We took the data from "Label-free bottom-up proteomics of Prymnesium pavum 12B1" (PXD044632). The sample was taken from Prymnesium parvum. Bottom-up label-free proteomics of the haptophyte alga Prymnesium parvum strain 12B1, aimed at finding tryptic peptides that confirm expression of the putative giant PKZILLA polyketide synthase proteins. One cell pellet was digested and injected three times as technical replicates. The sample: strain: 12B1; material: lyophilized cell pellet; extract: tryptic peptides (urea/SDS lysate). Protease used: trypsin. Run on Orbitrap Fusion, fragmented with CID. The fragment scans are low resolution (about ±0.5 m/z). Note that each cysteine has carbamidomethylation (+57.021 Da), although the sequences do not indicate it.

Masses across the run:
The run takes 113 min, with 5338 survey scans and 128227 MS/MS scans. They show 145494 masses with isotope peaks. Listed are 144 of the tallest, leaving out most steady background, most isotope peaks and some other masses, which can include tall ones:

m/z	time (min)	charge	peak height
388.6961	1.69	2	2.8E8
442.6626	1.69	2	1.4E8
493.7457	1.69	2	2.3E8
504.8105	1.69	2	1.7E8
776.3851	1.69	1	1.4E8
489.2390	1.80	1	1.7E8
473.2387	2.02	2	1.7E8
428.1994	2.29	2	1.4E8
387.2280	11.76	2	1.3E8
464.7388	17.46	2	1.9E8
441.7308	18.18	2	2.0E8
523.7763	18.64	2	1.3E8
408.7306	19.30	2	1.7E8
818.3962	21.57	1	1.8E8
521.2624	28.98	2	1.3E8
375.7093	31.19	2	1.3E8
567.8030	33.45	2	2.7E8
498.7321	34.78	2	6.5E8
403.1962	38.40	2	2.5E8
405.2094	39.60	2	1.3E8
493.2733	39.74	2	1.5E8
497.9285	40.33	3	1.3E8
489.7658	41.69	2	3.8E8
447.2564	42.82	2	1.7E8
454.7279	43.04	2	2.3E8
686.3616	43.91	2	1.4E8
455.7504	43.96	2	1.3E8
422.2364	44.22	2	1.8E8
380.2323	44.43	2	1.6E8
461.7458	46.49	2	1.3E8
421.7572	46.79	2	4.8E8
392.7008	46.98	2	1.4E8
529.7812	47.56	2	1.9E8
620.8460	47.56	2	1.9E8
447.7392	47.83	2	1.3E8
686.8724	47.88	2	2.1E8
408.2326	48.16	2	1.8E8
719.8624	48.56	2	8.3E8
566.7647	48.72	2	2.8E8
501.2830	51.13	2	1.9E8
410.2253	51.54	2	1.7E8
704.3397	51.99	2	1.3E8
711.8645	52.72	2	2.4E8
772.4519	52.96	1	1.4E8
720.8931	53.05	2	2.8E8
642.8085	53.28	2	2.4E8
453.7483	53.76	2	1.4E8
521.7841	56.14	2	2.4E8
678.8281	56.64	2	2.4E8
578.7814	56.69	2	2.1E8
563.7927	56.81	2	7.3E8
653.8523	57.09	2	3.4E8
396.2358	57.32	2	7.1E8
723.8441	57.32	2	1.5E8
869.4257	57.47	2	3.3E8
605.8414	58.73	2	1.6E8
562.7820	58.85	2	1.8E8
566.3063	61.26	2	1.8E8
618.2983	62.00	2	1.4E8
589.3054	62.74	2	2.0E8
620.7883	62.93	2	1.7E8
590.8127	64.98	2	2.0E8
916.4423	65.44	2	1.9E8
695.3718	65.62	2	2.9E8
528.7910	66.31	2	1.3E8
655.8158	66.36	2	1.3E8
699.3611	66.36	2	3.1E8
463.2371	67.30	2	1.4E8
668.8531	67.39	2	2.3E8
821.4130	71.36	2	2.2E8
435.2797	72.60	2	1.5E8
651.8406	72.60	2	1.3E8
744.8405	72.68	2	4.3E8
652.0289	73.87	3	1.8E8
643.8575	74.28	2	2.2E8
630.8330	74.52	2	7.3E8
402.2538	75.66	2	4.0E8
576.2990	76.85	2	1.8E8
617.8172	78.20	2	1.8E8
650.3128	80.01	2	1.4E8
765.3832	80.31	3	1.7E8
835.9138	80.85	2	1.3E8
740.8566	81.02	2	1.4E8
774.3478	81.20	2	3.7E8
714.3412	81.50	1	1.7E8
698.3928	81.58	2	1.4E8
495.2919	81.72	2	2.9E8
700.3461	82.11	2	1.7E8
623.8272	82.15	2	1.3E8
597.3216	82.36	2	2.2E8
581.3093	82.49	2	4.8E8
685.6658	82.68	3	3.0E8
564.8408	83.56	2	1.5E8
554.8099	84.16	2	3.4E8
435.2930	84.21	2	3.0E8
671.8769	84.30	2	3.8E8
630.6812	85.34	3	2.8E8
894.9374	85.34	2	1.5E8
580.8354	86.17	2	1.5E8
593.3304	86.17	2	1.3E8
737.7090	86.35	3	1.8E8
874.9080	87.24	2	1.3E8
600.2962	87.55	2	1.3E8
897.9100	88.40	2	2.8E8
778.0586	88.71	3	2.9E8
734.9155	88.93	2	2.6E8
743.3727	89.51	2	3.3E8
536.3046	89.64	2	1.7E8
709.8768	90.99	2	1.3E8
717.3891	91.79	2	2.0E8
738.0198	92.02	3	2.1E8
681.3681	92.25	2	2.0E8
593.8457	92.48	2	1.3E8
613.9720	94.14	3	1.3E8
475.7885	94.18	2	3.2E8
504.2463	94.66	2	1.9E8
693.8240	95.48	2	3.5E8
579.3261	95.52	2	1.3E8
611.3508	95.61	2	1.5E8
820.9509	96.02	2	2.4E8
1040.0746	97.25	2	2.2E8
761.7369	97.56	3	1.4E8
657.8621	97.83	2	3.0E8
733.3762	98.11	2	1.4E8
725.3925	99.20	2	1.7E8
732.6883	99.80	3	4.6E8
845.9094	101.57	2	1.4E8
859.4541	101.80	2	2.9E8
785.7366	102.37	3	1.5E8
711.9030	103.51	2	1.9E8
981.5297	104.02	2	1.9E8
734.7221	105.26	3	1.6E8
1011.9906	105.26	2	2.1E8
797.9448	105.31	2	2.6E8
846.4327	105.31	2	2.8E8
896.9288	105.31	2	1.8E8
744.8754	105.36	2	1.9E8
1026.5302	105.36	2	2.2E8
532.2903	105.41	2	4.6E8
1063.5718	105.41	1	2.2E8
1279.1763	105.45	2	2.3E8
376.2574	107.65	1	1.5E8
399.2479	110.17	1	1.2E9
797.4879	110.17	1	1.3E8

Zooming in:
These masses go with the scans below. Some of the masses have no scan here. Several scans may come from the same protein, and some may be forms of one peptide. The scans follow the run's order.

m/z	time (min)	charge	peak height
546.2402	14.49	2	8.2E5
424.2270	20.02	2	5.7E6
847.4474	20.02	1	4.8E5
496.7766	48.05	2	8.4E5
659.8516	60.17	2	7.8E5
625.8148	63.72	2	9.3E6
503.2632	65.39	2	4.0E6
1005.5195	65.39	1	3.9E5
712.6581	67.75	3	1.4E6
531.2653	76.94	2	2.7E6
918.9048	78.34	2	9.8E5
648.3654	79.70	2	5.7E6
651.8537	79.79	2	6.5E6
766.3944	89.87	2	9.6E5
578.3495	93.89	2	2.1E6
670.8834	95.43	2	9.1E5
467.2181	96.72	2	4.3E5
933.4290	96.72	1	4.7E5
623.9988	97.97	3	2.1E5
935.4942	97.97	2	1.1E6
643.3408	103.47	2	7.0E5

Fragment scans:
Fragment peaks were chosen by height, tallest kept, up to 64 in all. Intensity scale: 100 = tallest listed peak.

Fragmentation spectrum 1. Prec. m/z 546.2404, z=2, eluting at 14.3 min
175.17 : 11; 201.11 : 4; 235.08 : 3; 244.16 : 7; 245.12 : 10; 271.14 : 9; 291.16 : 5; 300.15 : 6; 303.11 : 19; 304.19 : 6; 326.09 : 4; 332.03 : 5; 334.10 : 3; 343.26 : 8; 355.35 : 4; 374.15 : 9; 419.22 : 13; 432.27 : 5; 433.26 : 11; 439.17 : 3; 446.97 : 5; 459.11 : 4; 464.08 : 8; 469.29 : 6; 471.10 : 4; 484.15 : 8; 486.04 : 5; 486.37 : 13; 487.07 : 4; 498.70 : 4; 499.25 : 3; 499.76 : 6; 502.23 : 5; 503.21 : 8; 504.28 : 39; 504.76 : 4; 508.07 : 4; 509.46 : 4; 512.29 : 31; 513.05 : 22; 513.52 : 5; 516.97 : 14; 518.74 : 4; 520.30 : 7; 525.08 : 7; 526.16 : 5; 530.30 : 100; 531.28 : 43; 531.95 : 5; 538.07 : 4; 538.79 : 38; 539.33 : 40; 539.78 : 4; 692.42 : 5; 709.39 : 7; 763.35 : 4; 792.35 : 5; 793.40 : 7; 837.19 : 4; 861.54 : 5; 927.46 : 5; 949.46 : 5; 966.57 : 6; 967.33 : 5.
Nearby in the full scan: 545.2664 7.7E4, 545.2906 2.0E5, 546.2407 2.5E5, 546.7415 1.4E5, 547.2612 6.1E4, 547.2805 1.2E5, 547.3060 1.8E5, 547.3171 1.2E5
First choice: no peptide assigned

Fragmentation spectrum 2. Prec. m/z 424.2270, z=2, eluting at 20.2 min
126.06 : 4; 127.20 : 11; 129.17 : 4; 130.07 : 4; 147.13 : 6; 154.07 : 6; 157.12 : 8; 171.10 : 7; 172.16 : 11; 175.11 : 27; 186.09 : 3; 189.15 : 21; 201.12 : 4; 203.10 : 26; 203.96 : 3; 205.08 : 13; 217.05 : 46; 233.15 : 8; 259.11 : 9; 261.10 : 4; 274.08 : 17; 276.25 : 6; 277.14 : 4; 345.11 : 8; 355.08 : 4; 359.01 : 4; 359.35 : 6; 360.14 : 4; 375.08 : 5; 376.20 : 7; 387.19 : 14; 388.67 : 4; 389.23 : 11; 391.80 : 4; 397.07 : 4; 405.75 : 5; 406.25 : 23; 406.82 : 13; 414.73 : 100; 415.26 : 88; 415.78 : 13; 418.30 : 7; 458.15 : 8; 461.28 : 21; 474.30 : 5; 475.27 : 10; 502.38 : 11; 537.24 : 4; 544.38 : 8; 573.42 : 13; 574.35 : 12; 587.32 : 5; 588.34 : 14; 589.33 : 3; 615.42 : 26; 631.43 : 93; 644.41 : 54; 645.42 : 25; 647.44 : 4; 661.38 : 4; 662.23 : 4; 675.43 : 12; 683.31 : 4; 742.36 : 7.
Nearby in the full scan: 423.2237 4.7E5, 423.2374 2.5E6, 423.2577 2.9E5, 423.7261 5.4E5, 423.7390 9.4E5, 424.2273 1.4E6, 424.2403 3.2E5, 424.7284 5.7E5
First choice: SEGLTVNK, 0.99
Interpreted peaks: y1 +K at 147.13, y2 +N at 261.10, y4 +TV at 461.28, y5 +L at 574.35, y6 +G at 631.43, b2 +SE at 217.05, b3 +G at 274.08, b4 +L at 387.19, b6 +TV at 587.32, y1-H2O at 129.17, y1-NH3 at 130.07, y7-H2O at 742.36, b7-H2O at 683.31, a2 at 189.15, p-H2O(2+) at 414.73

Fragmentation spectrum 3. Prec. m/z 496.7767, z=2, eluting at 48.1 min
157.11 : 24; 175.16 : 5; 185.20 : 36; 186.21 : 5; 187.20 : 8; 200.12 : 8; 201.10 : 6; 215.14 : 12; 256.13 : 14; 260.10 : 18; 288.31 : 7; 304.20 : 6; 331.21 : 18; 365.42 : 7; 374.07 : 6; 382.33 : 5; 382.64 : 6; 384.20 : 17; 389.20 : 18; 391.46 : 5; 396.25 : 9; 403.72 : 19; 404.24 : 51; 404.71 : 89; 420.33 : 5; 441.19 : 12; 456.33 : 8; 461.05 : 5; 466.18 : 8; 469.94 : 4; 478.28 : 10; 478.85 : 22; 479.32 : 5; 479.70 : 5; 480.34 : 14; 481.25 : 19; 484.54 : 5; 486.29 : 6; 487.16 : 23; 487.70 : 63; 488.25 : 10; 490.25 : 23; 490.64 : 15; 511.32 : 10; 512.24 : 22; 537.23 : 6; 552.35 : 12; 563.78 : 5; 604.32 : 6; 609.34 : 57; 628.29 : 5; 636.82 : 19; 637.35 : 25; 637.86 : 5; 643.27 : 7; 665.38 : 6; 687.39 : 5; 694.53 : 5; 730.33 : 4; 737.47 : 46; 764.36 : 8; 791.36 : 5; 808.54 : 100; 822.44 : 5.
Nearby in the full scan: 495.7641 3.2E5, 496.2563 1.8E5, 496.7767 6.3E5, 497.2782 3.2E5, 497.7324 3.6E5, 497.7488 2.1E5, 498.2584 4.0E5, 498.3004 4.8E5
First choice: AIAQGYTLR, 0.99
Interpreted peaks: y1 +R at 175.16, y2 +L at 288.31, y3 +T at 389.20, y4 +Y at 552.35, y5 +G at 609.34, y6 +Q at 737.47, y7 +A at 808.54, y7(2+) at 404.71, b2 +AI at 185.20, b3 +A at 256.13, b4 +Q at 384.20, b5 +G at 441.19, b6 +Y at 604.32, y7-NH3 at 791.36, b7-H2O at 687.39, a2 or y1-H2O at 157.11, p-H2O(2+) at 487.70

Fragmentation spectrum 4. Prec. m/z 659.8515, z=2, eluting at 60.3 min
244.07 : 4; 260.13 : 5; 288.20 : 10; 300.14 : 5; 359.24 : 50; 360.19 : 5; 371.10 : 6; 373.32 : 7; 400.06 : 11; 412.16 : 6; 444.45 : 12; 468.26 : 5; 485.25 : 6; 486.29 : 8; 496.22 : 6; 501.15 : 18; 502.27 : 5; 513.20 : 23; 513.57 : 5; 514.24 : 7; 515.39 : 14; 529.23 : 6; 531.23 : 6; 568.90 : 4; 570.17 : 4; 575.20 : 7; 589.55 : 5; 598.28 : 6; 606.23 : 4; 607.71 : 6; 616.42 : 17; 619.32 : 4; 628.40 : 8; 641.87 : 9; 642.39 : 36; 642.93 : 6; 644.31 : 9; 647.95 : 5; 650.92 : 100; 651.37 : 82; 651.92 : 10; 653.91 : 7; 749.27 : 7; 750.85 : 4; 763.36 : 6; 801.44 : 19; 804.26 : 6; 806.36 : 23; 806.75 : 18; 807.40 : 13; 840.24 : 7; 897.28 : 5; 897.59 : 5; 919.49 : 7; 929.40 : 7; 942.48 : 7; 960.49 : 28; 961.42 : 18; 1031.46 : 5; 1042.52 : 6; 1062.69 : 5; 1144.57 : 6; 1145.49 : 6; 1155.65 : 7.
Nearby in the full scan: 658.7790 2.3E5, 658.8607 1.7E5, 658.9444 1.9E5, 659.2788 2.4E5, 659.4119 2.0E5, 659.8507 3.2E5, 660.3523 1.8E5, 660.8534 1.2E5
First choice: QELM(+15.99)GQTAALLK, 0.99
Interpreted peaks: y2 +LK at 260.13, y3 +L at 373.32, y4 +A at 444.45, y5 +A at 515.39, y6 +T at 616.42, y8 +GQ at 801.44, b3 +QEL at 371.10, b5 +M(+15.99)G at 575.20, b7 +QT at 804.26, b4-NH3 at 501.15, b9-NH3 at 929.40, b10-NH3 at 1042.52, b11-NH3 at 1155.65, a11 at 1144.57, p-H2O(2+) at 650.92, b4-NH3 13C at 502.27

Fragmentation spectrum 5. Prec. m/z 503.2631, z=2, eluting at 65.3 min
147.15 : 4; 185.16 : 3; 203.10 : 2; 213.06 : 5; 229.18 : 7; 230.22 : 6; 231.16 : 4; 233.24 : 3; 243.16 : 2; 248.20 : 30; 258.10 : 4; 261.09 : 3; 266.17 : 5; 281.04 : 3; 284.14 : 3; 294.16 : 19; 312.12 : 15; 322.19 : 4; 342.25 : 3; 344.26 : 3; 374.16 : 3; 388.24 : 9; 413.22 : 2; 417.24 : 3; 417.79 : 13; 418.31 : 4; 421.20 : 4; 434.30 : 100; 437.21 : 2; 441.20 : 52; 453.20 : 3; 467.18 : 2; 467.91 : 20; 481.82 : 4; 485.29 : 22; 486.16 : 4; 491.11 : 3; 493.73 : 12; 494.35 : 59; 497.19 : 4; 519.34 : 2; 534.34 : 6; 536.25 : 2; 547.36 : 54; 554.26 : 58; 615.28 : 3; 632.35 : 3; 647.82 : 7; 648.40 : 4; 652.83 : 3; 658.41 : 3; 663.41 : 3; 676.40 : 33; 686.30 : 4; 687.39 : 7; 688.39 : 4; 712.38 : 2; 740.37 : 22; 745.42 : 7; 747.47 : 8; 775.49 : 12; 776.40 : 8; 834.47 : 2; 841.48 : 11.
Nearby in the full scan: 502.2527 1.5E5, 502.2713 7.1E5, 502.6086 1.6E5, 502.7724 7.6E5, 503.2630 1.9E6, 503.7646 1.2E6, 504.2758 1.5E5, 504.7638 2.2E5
First choice: ETVELWTK, 0.99
Interpreted peaks: y1 +K at 147.15, y2 +T at 248.20, y3 +W at 434.30, y4 +L at 547.36, y5 +E at 676.40, y6 +V at 775.49, y6(2+) at 388.24, y3-NH3 at 417.24, y5-H2O at 658.41, b2-H2O at 213.06, b3-H2O at 312.12, b4-H2O at 441.20, b5-H2O at 554.26, b6-H2O at 740.37, b7-H2O at 841.48, a2 at 203.10, p-H2O(2+) at 494.35

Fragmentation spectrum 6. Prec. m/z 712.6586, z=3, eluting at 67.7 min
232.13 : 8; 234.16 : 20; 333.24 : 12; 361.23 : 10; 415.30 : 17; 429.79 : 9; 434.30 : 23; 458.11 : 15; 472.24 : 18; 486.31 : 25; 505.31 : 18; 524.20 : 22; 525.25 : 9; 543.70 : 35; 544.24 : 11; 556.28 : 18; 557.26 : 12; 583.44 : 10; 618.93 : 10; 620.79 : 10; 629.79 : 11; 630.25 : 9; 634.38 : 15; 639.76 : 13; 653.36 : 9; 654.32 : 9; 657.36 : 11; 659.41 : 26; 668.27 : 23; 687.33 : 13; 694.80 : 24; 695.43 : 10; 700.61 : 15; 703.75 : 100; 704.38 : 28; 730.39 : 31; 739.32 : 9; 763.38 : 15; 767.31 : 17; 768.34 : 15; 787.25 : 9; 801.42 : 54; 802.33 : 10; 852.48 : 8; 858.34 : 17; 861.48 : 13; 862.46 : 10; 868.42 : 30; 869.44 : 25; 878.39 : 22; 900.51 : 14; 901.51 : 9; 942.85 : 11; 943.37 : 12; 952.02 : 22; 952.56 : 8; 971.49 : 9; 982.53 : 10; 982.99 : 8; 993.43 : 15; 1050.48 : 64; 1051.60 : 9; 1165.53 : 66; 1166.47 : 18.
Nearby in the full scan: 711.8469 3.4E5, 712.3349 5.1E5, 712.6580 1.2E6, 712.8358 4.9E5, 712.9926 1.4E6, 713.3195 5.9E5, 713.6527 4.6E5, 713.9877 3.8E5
First choice: GNKDPFAAGLDGDDEEATVSK, 0.99
Interpreted peaks: y2 +SK at 234.16, y3 +V at 333.24, y4 +T at 434.30, y5 +A at 505.31, y6 +E at 634.38, y7 +E at 763.38, y8 +D at 878.39, y9 +D at 993.43, y10 +G at 1050.48, y11 +D at 1165.53, y11(2+) at 583.44, y12(2+) +L at 639.76, y13(2+) +G at 668.27, y14(2+) +A at 703.75, y15(2+) +A at 739.32, y19(2+) at 982.99, b4 at 415.30, b7 +PFA at 730.39, b8 +A at 801.42, b9 +G at 858.34, b9(2+) at 429.79, b10 +L at 971.49, b10(2+) at 486.31, b11(2+) +D at 543.70, b13(2+) +GD at 629.79, b14(2+) +D at 687.33, b19(2+) at 952.02, b13-H2O(2+) at 620.79, b6 or y13-H2O(2+) at 659.41, y17(2+) or y8-NH3 at 861.48, b8 13C at 802.33, y10 13C at 1051.60, y11 13C at 1166.47

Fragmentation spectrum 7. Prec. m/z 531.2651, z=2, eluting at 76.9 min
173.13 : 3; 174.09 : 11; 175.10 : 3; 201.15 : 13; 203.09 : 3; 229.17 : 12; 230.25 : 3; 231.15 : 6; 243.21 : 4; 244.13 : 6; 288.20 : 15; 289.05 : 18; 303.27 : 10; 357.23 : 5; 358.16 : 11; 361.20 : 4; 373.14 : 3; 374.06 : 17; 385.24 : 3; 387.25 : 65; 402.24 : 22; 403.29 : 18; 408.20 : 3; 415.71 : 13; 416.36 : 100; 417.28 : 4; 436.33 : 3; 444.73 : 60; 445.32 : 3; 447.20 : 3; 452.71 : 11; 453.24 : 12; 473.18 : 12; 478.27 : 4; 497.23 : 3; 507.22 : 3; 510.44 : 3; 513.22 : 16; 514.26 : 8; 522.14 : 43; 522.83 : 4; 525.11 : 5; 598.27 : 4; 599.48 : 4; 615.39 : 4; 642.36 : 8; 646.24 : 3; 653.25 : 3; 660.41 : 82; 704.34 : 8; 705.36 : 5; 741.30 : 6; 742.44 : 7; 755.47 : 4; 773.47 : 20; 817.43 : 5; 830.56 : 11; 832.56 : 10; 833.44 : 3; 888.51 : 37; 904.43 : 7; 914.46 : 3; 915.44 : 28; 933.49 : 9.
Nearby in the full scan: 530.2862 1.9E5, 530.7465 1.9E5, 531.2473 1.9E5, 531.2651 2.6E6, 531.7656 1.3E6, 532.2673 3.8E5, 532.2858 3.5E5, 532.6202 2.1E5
First choice: (+42.01)-MDLEDLRK, 0.95
Interpreted peaks: y2 +RK at 303.27, y3 +L at 416.36, y5 +ED at 660.41, y6 +L at 773.47, y6(2+) at 387.25, y7 +D at 888.51, y7(2+) at 444.73, b1 +(+42.01)-M at 174.09, b2 +D at 289.05, b3 +L at 402.24, b5 +ED at 646.24, b7 +LR at 915.44, y5-H2O at 642.36, y6-H2O at 755.47, b4-H2O at 513.22, b6-H2O at 741.30, a3 at 374.06, p-H2O(2+) at 522.14, y3 13C at 417.28

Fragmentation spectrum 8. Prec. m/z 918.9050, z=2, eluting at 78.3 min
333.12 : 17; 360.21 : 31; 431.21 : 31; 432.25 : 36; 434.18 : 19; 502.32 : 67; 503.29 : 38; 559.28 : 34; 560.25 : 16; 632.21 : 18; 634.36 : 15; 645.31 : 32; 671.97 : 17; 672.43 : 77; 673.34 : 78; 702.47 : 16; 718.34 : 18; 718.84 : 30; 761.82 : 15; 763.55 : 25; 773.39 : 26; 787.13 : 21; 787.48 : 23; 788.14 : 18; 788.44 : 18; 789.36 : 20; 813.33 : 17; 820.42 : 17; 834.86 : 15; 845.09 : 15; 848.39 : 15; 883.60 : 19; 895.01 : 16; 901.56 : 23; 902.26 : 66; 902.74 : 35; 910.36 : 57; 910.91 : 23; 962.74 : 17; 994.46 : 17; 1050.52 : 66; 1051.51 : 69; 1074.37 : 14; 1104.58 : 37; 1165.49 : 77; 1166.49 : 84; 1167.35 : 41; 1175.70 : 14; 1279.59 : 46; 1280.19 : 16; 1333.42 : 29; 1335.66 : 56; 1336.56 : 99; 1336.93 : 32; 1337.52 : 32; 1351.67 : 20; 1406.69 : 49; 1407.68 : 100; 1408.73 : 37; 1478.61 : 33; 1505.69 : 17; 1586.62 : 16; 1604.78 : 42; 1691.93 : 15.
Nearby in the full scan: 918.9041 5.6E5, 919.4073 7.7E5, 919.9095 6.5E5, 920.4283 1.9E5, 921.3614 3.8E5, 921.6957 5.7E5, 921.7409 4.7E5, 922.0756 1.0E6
Compared with scan 6, this peptide measures about 299.16 Da lighter. The peaks in common include scan 6's y3, y4, y6, y7, y10 and y11. Shifted by that mass: that scan's b7 to 431.21 (b4 here), b8 to 502.32 (b5 here), b9 to 559.28 (b6 here), b10 to 672.43 (b7 here).
First choice: DPFAAGLDGDDEEATVSK, 0.99
Interpreted peaks: y3 +VSK at 333.12, y4 +T at 434.18, y6 +EA at 634.36, y7 +E at 763.55, y10 +GDD at 1050.52, y11 +D at 1165.49, y13 +GL at 1335.66, y14 +A at 1406.69, b3 +DPF at 360.21, b4 +A at 431.21, b5 +A at 502.32, b6 +G at 559.28, b7 +L at 672.43, b8 +D at 787.48, b11 +GDD at 1074.37, b6 13C at 560.25

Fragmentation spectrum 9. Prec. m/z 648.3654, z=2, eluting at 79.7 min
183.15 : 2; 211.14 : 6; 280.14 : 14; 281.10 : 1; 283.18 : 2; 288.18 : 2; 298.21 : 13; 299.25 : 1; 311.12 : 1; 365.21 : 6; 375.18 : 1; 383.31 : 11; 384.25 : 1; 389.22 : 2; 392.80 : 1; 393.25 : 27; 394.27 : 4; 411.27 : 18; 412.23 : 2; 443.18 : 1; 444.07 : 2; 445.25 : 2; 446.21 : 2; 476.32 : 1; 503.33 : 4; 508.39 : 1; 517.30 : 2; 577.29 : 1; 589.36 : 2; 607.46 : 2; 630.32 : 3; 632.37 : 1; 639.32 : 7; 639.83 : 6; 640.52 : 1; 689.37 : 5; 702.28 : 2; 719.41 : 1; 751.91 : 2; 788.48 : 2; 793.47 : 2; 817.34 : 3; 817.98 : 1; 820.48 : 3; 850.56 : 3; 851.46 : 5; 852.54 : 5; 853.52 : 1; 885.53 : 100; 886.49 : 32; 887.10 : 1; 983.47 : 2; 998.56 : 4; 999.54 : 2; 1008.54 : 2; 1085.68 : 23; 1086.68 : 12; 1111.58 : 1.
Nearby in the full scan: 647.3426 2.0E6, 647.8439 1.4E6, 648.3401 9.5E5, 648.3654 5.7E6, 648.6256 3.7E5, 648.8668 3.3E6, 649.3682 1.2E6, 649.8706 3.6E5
First choice: none found

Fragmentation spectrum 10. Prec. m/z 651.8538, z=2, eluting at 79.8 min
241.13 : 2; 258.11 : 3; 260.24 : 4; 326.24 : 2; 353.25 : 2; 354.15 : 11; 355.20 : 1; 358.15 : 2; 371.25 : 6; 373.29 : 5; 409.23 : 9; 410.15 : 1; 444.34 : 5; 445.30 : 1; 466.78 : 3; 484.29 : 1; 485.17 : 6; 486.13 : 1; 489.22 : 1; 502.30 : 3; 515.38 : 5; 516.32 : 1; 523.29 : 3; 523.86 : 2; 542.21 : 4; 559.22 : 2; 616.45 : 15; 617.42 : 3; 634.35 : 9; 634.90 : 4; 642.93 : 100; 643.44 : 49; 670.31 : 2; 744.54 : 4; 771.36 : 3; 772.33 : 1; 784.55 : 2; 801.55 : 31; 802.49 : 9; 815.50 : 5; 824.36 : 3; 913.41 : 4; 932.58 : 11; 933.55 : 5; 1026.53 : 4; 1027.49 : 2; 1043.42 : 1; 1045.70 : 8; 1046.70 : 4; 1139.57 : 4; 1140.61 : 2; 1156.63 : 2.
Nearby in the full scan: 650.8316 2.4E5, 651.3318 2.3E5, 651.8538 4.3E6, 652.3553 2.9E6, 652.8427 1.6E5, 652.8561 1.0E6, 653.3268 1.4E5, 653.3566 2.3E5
Compared with scan 4, this peptide measures about 16.00 Da lighter. Recurring here: scan 4's b3, y2, y3, y4, y5, y6 and y8.
First choice: QELMGQTAALLK, 0.99
Interpreted peaks: y2 +LK at 260.24, y3 +L at 373.29, y4 +A at 444.34, y5 +A at 515.38, y6 +T at 616.45, y7 +Q at 744.54, y8 +G at 801.55, y9 +M at 932.58, y9(2+) at 466.78, y10 +L at 1045.70, y10(2+) at 523.29, b2 +QE at 258.11, b3 +L at 371.25, b4 +M at 502.30, b2-NH3 at 241.13, b3-H2O at 353.25, b3-NH3 at 354.15, b4-H2O at 484.29, b4-NH3 at 485.17, b5-NH3 at 542.21, b7-NH3 at 771.36, b9-NH3 at 913.41, b10-NH3 at 1026.53, b11-NH3 at 1139.57, p-H2O(2+) at 642.93, b3-NH3 13C at 355.20, y4 13C at 445.30, b4-NH3 13C at 486.13, y5 13C at 516.32, y6 13C at 617.42, b7-NH3 13C at 772.33, y8 13C at 802.49, y9 13C at 933.55, b10-NH3 13C at 1027.49, y10 13C at 1046.70, b11-NH3 13C at 1140.61

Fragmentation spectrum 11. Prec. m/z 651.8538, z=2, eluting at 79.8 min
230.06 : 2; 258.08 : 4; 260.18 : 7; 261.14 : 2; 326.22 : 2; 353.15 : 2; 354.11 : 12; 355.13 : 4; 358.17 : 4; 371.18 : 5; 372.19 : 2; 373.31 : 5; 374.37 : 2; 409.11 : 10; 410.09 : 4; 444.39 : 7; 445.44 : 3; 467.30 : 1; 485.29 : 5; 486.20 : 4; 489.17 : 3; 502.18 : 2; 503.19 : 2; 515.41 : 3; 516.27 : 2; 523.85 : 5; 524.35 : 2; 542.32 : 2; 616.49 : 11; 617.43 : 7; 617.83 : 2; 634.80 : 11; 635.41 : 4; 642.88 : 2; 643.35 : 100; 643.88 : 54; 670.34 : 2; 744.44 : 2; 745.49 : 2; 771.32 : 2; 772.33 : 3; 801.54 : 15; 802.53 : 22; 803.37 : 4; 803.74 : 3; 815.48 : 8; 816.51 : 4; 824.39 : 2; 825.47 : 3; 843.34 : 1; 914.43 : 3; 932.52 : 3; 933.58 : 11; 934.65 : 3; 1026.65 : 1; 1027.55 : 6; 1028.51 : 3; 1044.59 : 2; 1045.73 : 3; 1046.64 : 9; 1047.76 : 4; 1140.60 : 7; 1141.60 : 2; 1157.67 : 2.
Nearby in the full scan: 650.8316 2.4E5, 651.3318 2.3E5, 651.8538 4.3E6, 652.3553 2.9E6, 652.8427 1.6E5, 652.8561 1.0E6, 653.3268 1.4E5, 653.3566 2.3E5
Same precursor as scan 10 and at about the same time. Shared peaks include scan 10's y3, y4, y5, y6, y7, y8, y9 and y10.
First choice: QELMGQTAALLK, 0.99
Interpreted peaks: y2 +LK at 260.18, y3 +L at 373.31, y4 +A at 444.39, y5 +A at 515.41, y6 +T at 616.49, y7 +Q at 744.44, y8 +G at 801.54, y9 +M at 932.52, y10 +L at 1045.73, b2 +QE at 258.08, b3 +L at 371.18, y10-H2O at 1027.55, y11-NH3 at 1157.67, b3-NH3 at 354.11, b4-NH3 at 485.29, b6-NH3 at 670.34, b7-NH3 at 771.32, a2 at 230.06, p-H2O(2+) at 643.35, b3-NH3 13C at 355.13, b3 13C at 372.19, y3 13C at 374.37

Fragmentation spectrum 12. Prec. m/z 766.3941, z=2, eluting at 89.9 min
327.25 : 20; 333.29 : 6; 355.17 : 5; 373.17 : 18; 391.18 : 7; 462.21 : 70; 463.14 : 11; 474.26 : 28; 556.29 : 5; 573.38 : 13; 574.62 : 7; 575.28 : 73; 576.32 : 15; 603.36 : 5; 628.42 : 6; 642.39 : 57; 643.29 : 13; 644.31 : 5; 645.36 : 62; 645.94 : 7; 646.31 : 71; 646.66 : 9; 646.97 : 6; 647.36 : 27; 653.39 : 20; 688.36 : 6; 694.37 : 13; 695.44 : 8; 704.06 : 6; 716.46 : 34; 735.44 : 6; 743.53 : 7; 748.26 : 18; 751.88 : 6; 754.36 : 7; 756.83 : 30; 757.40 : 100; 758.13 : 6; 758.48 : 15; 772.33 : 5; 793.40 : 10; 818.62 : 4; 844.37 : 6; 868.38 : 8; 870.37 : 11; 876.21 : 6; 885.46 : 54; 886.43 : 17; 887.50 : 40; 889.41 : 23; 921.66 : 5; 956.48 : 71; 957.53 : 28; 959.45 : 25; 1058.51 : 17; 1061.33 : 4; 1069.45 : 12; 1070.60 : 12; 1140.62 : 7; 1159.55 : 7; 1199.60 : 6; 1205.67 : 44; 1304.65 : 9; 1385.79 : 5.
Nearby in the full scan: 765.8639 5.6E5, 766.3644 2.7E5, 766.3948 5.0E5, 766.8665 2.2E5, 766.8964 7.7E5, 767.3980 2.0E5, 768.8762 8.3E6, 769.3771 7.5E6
First choice: NLVFVDQAPSQWK, 0.99
Interpreted peaks: y2 +WK at 333.29, y5 +PSQ at 645.36, y6 +A at 716.46, y7 +Q at 844.37, y8 +D at 959.45, y9 +V at 1058.51, y10 +F at 1205.67, y10(2+) at 603.36, y11 +V at 1304.65, b3 +NLV at 327.25, b4 +F at 474.26, b5 +V at 573.38, b6 +D at 688.36, b8 +QA at 887.50, b11 +PSQ at 1199.60, b12 +W at 1385.79, y5-NH3 at 628.42, b5-NH3 at 556.29, b8-NH3 at 870.37, p-H2O(2+) at 757.40

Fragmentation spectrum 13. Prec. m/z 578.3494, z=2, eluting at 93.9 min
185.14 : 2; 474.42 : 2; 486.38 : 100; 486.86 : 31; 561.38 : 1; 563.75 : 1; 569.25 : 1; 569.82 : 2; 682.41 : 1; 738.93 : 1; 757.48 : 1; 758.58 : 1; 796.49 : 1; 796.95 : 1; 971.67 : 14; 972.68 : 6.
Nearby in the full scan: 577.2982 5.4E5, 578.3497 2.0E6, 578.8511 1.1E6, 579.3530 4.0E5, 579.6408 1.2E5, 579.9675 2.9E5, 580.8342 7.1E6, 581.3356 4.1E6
First choice: AIPAELSTILK, 0.90
Interpreted peaks: y4 at 474.42, y9 at 971.67, y9(2+) at 486.38, b2 +AI at 185.14, b7 at 682.41, y9 13C at 972.68

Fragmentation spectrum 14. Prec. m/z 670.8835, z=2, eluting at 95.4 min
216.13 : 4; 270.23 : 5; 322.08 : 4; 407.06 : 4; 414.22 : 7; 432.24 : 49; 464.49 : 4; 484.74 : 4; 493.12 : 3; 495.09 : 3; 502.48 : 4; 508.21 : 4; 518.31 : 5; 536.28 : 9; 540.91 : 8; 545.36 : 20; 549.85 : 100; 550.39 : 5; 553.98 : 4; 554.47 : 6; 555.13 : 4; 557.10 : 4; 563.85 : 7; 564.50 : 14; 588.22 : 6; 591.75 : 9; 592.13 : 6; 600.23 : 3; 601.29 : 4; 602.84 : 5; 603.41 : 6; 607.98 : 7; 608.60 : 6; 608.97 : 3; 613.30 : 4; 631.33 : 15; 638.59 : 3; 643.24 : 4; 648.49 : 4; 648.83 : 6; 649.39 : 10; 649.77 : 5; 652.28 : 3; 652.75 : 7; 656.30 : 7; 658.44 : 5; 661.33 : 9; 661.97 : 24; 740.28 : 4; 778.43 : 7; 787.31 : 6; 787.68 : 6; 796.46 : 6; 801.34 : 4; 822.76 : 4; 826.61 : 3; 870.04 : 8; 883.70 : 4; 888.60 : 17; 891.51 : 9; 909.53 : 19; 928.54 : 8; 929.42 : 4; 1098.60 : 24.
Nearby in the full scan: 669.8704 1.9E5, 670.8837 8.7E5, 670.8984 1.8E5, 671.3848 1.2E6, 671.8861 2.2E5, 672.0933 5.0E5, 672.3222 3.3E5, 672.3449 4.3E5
First choice: ELPLTIELPTSK, 0.90
Interpreted peaks: y4 at 432.24, y5 +L at 545.36, y8 +TIE at 888.60, y10 +PL at 1098.60, y10(2+) at 549.85, b5 at 554.47, b7 +IE at 796.46, b8 +L at 909.53, y2-H2O at 216.13, y4-H2O at 414.22, y6-H2O at 656.30, y10-H2O(2+) at 540.91, b5-H2O at 536.28, b6-H2O at 649.39, b7-H2O at 778.43, b8-H2O at 891.51, p-H2O(2+) at 661.97

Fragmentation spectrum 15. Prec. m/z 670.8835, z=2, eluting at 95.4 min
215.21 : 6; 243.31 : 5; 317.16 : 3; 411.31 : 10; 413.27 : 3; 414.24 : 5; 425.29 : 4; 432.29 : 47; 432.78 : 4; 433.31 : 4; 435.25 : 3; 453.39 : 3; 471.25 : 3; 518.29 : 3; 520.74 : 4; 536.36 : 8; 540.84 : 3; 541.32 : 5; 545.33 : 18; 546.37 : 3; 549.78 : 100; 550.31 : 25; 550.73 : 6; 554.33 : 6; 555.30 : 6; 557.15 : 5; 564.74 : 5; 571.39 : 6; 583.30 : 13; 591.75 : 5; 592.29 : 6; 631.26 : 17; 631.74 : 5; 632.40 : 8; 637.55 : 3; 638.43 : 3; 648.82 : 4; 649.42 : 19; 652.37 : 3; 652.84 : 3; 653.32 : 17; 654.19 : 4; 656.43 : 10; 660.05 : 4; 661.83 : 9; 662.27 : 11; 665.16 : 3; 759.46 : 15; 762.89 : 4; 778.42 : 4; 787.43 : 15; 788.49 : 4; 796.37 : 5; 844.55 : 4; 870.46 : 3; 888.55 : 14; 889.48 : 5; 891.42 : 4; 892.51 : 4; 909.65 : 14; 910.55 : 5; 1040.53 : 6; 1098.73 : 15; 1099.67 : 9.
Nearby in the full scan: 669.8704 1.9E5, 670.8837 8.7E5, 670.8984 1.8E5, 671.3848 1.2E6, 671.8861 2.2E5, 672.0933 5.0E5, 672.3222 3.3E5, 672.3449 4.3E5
The same precursor as scan 14 and at about the same time. Shared peaks include that scan's b5, b8, y4, y5, y8, y10 and y10(2+).
First choice: ELPLTIELPTSK, 0.90
Interpreted peaks: y4 at 432.29, y5 +L at 545.33, y7 +IE at 787.43, y8 +T at 888.55, y10 +PL at 1098.73, y10(2+) at 549.78, b2 +EL at 243.31, b4 +PL at 453.39, b5 +T at 554.33, b8 +IEL at 909.65, y3-H2O at 317.16, y4-H2O at 414.24, y6-H2O at 656.43, y8-H2O at 870.46, b4-H2O at 435.25, b5-H2O at 536.36, b6-H2O at 649.42, b7-H2O at 778.42, a2 at 215.21, a4 at 425.29, p-H2O(2+) at 661.83, y5 13C at 546.37, y7 13C at 788.49, y8 13C at 889.48, b8 13C at 910.55, y10 13C at 1099.67

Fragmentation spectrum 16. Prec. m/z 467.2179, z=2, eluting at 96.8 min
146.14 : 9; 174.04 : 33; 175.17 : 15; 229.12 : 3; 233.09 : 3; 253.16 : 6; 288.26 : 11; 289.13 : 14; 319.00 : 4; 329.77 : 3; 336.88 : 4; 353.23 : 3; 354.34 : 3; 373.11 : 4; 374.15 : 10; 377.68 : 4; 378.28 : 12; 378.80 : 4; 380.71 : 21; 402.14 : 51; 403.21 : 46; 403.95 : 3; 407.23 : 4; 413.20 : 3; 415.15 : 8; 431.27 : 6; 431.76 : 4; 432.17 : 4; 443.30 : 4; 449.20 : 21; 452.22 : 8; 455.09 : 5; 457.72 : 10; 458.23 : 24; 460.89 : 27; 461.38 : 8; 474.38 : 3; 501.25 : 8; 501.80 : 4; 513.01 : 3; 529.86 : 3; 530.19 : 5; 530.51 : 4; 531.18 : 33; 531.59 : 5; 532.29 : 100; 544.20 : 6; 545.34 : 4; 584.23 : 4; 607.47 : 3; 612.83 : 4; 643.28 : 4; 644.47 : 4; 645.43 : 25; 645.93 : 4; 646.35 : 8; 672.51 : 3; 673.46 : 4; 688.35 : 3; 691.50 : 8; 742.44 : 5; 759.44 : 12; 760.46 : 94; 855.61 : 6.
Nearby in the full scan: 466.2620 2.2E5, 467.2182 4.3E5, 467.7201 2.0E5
Relative to scan 7, the neutral mass is about 128.09 Da lighter. Shared peaks include that scan's b1, b2 and b3. Moved by the same mass: that scan's y2 to 175.17 (y1 here), y3 to 288.26 (y2 here), y5 to 532.29 (y4 here), y6 to 645.43 (y5 here), y7 to 760.46 (y6 here).
First choice: (+42.01)-MDLEDLR, 0.99
Interpreted peaks: y1 +R at 175.17, y2 +L at 288.26, y4 +ED at 532.29, y5 +L at 645.43, y6 +D at 760.46, y6(2+) at 380.71, b1 +(+42.01)-M at 174.04, b2 +D at 289.13, b3 +L at 402.14, b4 +E at 531.18, b6 +DL at 759.44, y6-H2O at 742.44, a1 at 146.14, a3 at 374.15, p-H2O(2+) at 458.23

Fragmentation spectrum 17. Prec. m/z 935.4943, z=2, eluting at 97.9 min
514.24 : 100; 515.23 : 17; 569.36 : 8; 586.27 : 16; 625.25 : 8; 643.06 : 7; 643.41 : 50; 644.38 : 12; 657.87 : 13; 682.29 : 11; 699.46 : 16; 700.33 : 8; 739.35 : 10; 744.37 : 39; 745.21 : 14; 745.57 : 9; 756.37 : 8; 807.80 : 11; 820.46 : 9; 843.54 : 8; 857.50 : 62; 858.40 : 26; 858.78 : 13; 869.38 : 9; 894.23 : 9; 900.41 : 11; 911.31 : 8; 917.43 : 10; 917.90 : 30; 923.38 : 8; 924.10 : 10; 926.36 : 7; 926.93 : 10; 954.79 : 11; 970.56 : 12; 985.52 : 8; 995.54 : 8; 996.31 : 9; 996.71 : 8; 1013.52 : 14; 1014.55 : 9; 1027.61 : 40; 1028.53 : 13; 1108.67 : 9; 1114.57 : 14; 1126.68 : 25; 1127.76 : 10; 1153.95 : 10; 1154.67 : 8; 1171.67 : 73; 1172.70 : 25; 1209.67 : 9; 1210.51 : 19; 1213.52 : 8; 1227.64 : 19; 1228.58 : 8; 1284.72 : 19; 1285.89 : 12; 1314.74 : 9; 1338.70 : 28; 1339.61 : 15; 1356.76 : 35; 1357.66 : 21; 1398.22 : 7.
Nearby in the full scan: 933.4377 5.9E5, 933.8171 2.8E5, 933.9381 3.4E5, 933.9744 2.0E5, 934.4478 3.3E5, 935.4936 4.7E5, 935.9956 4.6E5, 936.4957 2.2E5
First choice: TNEQLLGSGILTEPELR, 0.99
Interpreted peaks: y4 at 514.24, y5 +E at 643.41, y6 +T at 744.37, y7 +L at 857.50, y8 +I at 970.56, y9 +G at 1027.61, y10 +S at 1114.57, y11 +G at 1171.67, y12 +L at 1284.72, y12(2+) at 643.06, b5 at 586.27, b7 +LG at 756.37, b8 +S at 843.54, b9 +G at 900.41, b10 +I at 1013.52, b11 +L at 1126.68, b12 +T at 1227.64, b13 +E at 1356.76, y5-H2O at 625.25, y11-NH3 at 1154.67, b5-NH3 at 569.36, b6-NH3 at 682.29, b7-NH3 at 739.35, b10-H2O at 995.54, b11-H2O at 1108.67, b12-H2O at 1209.67, b13-H2O at 1338.70, a10 at 985.52, b6 or y13(2+) at 699.46, y4 13C at 515.23, y5 13C at 644.38, y6 13C at 745.21, y7 13C at 858.40, b10 13C at 1014.55, y9 13C at 1028.53, b11 13C at 1127.76, y11 13C at 1172.70, b12 13C at 1228.58, y12 13C at 1285.89, b13-H2O 13C at 1339.61, b13 13C at 1357.66

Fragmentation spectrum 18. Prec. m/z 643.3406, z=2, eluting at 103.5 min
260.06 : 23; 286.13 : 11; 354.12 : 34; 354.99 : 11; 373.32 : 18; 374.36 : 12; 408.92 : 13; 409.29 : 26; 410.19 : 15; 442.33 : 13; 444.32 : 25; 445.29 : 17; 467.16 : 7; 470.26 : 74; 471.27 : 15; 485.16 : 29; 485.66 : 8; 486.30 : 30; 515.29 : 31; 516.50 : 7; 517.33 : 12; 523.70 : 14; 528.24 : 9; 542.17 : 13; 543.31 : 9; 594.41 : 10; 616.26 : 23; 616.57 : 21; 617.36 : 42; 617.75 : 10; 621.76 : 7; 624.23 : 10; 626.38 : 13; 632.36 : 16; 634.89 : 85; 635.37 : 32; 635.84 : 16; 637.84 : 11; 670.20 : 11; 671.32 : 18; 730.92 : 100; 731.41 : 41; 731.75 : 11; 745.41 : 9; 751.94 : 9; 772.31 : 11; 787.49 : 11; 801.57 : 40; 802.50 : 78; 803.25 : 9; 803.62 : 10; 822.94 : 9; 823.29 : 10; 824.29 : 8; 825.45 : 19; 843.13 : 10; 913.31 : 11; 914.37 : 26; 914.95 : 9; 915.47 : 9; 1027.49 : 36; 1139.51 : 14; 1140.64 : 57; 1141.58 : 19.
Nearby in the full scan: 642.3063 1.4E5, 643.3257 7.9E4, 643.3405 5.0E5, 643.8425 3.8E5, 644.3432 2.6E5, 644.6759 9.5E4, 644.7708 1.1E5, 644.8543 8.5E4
Relative to scan 10, this peptide measures about 17.03 Da lighter. The peaks in common include that scan's y2, y3, y4, y5, y6 and y8. Moved by the same mass: scan 10's b3 to 354.12, b4 to 485.16.
First choice: (-17.03)-QELMGQTAALLK, 0.99
Interpreted peaks: y2 +LK at 260.06, y3 +L at 373.32, y4 +A at 444.32, y5 +A at 515.29, y6 +T at 616.26, y8 +GQ at 801.57, b3 +(-17.03)-QEL at 354.12, b4 +M at 485.16, b5 +G at 542.17, b6 +Q at 670.20, b9 +TAA at 913.31, b11 +LL at 1139.51, b4-H2O at 467.16, b3 13C at 354.99

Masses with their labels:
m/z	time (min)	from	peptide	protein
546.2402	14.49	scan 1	unknown	-
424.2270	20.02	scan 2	SEGLTVNK	50S ribosomal protein L10 (A0AB34IFW6)
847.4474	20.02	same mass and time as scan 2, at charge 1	SEGLTVNK	50S ribosomal protein L10 (A0AB34IFW6)
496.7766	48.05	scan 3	AIAQGYTLR	Letm1 RBD domain-containing protein (A0AB34J563)
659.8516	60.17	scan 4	QELM(+15.99)GQTAALLK	50S ribosomal protein L10 (A0AB34IFW6)
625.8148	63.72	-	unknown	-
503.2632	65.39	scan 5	ETVELWTK	50S ribosomal protein L10 (A0AB34IFW6)
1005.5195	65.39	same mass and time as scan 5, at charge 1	ETVELWTK	50S ribosomal protein L10 (A0AB34IFW6)
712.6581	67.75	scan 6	GNKDPFAAGLDGDDEEATVSK	SUI1 domain-containing protein (A0AB34J6L2)
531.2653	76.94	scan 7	(+42.01)-MDLEDLRK	SUI1 domain-containing protein (A0AB34J6L2)
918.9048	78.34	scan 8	DPFAAGLDGDDEEATVSK	SUI1 domain-containing protein (A0AB34J6L2)
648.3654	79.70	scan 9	unknown	-
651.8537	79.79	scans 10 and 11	QELMGQTAALLK	50S ribosomal protein L10 (A0AB34IFW6)
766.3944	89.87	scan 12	NLVFVDQAPSQWK	AB hydrolase-1 domain-containing protein (A0AB34JRS7)
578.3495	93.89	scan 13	AIPAELSTILK	AB hydrolase-1 domain-containing protein (A0AB34JRS7)
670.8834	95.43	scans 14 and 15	ELPLTIELPTSK	Letm1 RBD domain-containing protein (A0AB34J563)
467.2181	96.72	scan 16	(+42.01)-MDLEDLR	SUI1 domain-containing protein (A0AB34J6L2)
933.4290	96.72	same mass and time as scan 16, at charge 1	(+42.01)-MDLEDLR	SUI1 domain-containing protein (A0AB34J6L2)
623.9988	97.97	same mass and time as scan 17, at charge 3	TNEQLLGSGILTEPELR	Letm1 RBD domain-containing protein (A0AB34J563)
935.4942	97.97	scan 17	TNEQLLGSGILTEPELR	Letm1 RBD domain-containing protein (A0AB34J563)
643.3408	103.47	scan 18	(-17.03)-QELMGQTAALLK	50S ribosomal protein L10 (A0AB34IFW6)

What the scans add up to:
- Scans 2, 4, 5, 10, 11 and 18: 3 peptides of 50S ribosomal protein L10 (AB1Y20_014309, A0AB34IFW6). These scans cover residues 63-70, 125-132 and 169-180 of its 221 residues.
- Scans 3, 14, 15 and 17: 3 peptides of Letm1 RBD domain-containing protein (AB1Y20_005196, A0AB34J563). These scans cover residues 163-179, 224-235 and 472-480 of its 593 residues.
- Scans 6, 7, 8 and 16: 4 peptides of SUI1 domain-containing protein (AB1Y20_005460, A0AB34J6L2). These scans cover residues 1-29 of its 115 residues.
- Scans 12 and 13: 2 peptides of AB hydrolase-1 domain-containing protein (AB1Y20_018275, A0AB34JRS7). These scans cover residues 114-126 and 168-178 of its 267 residues.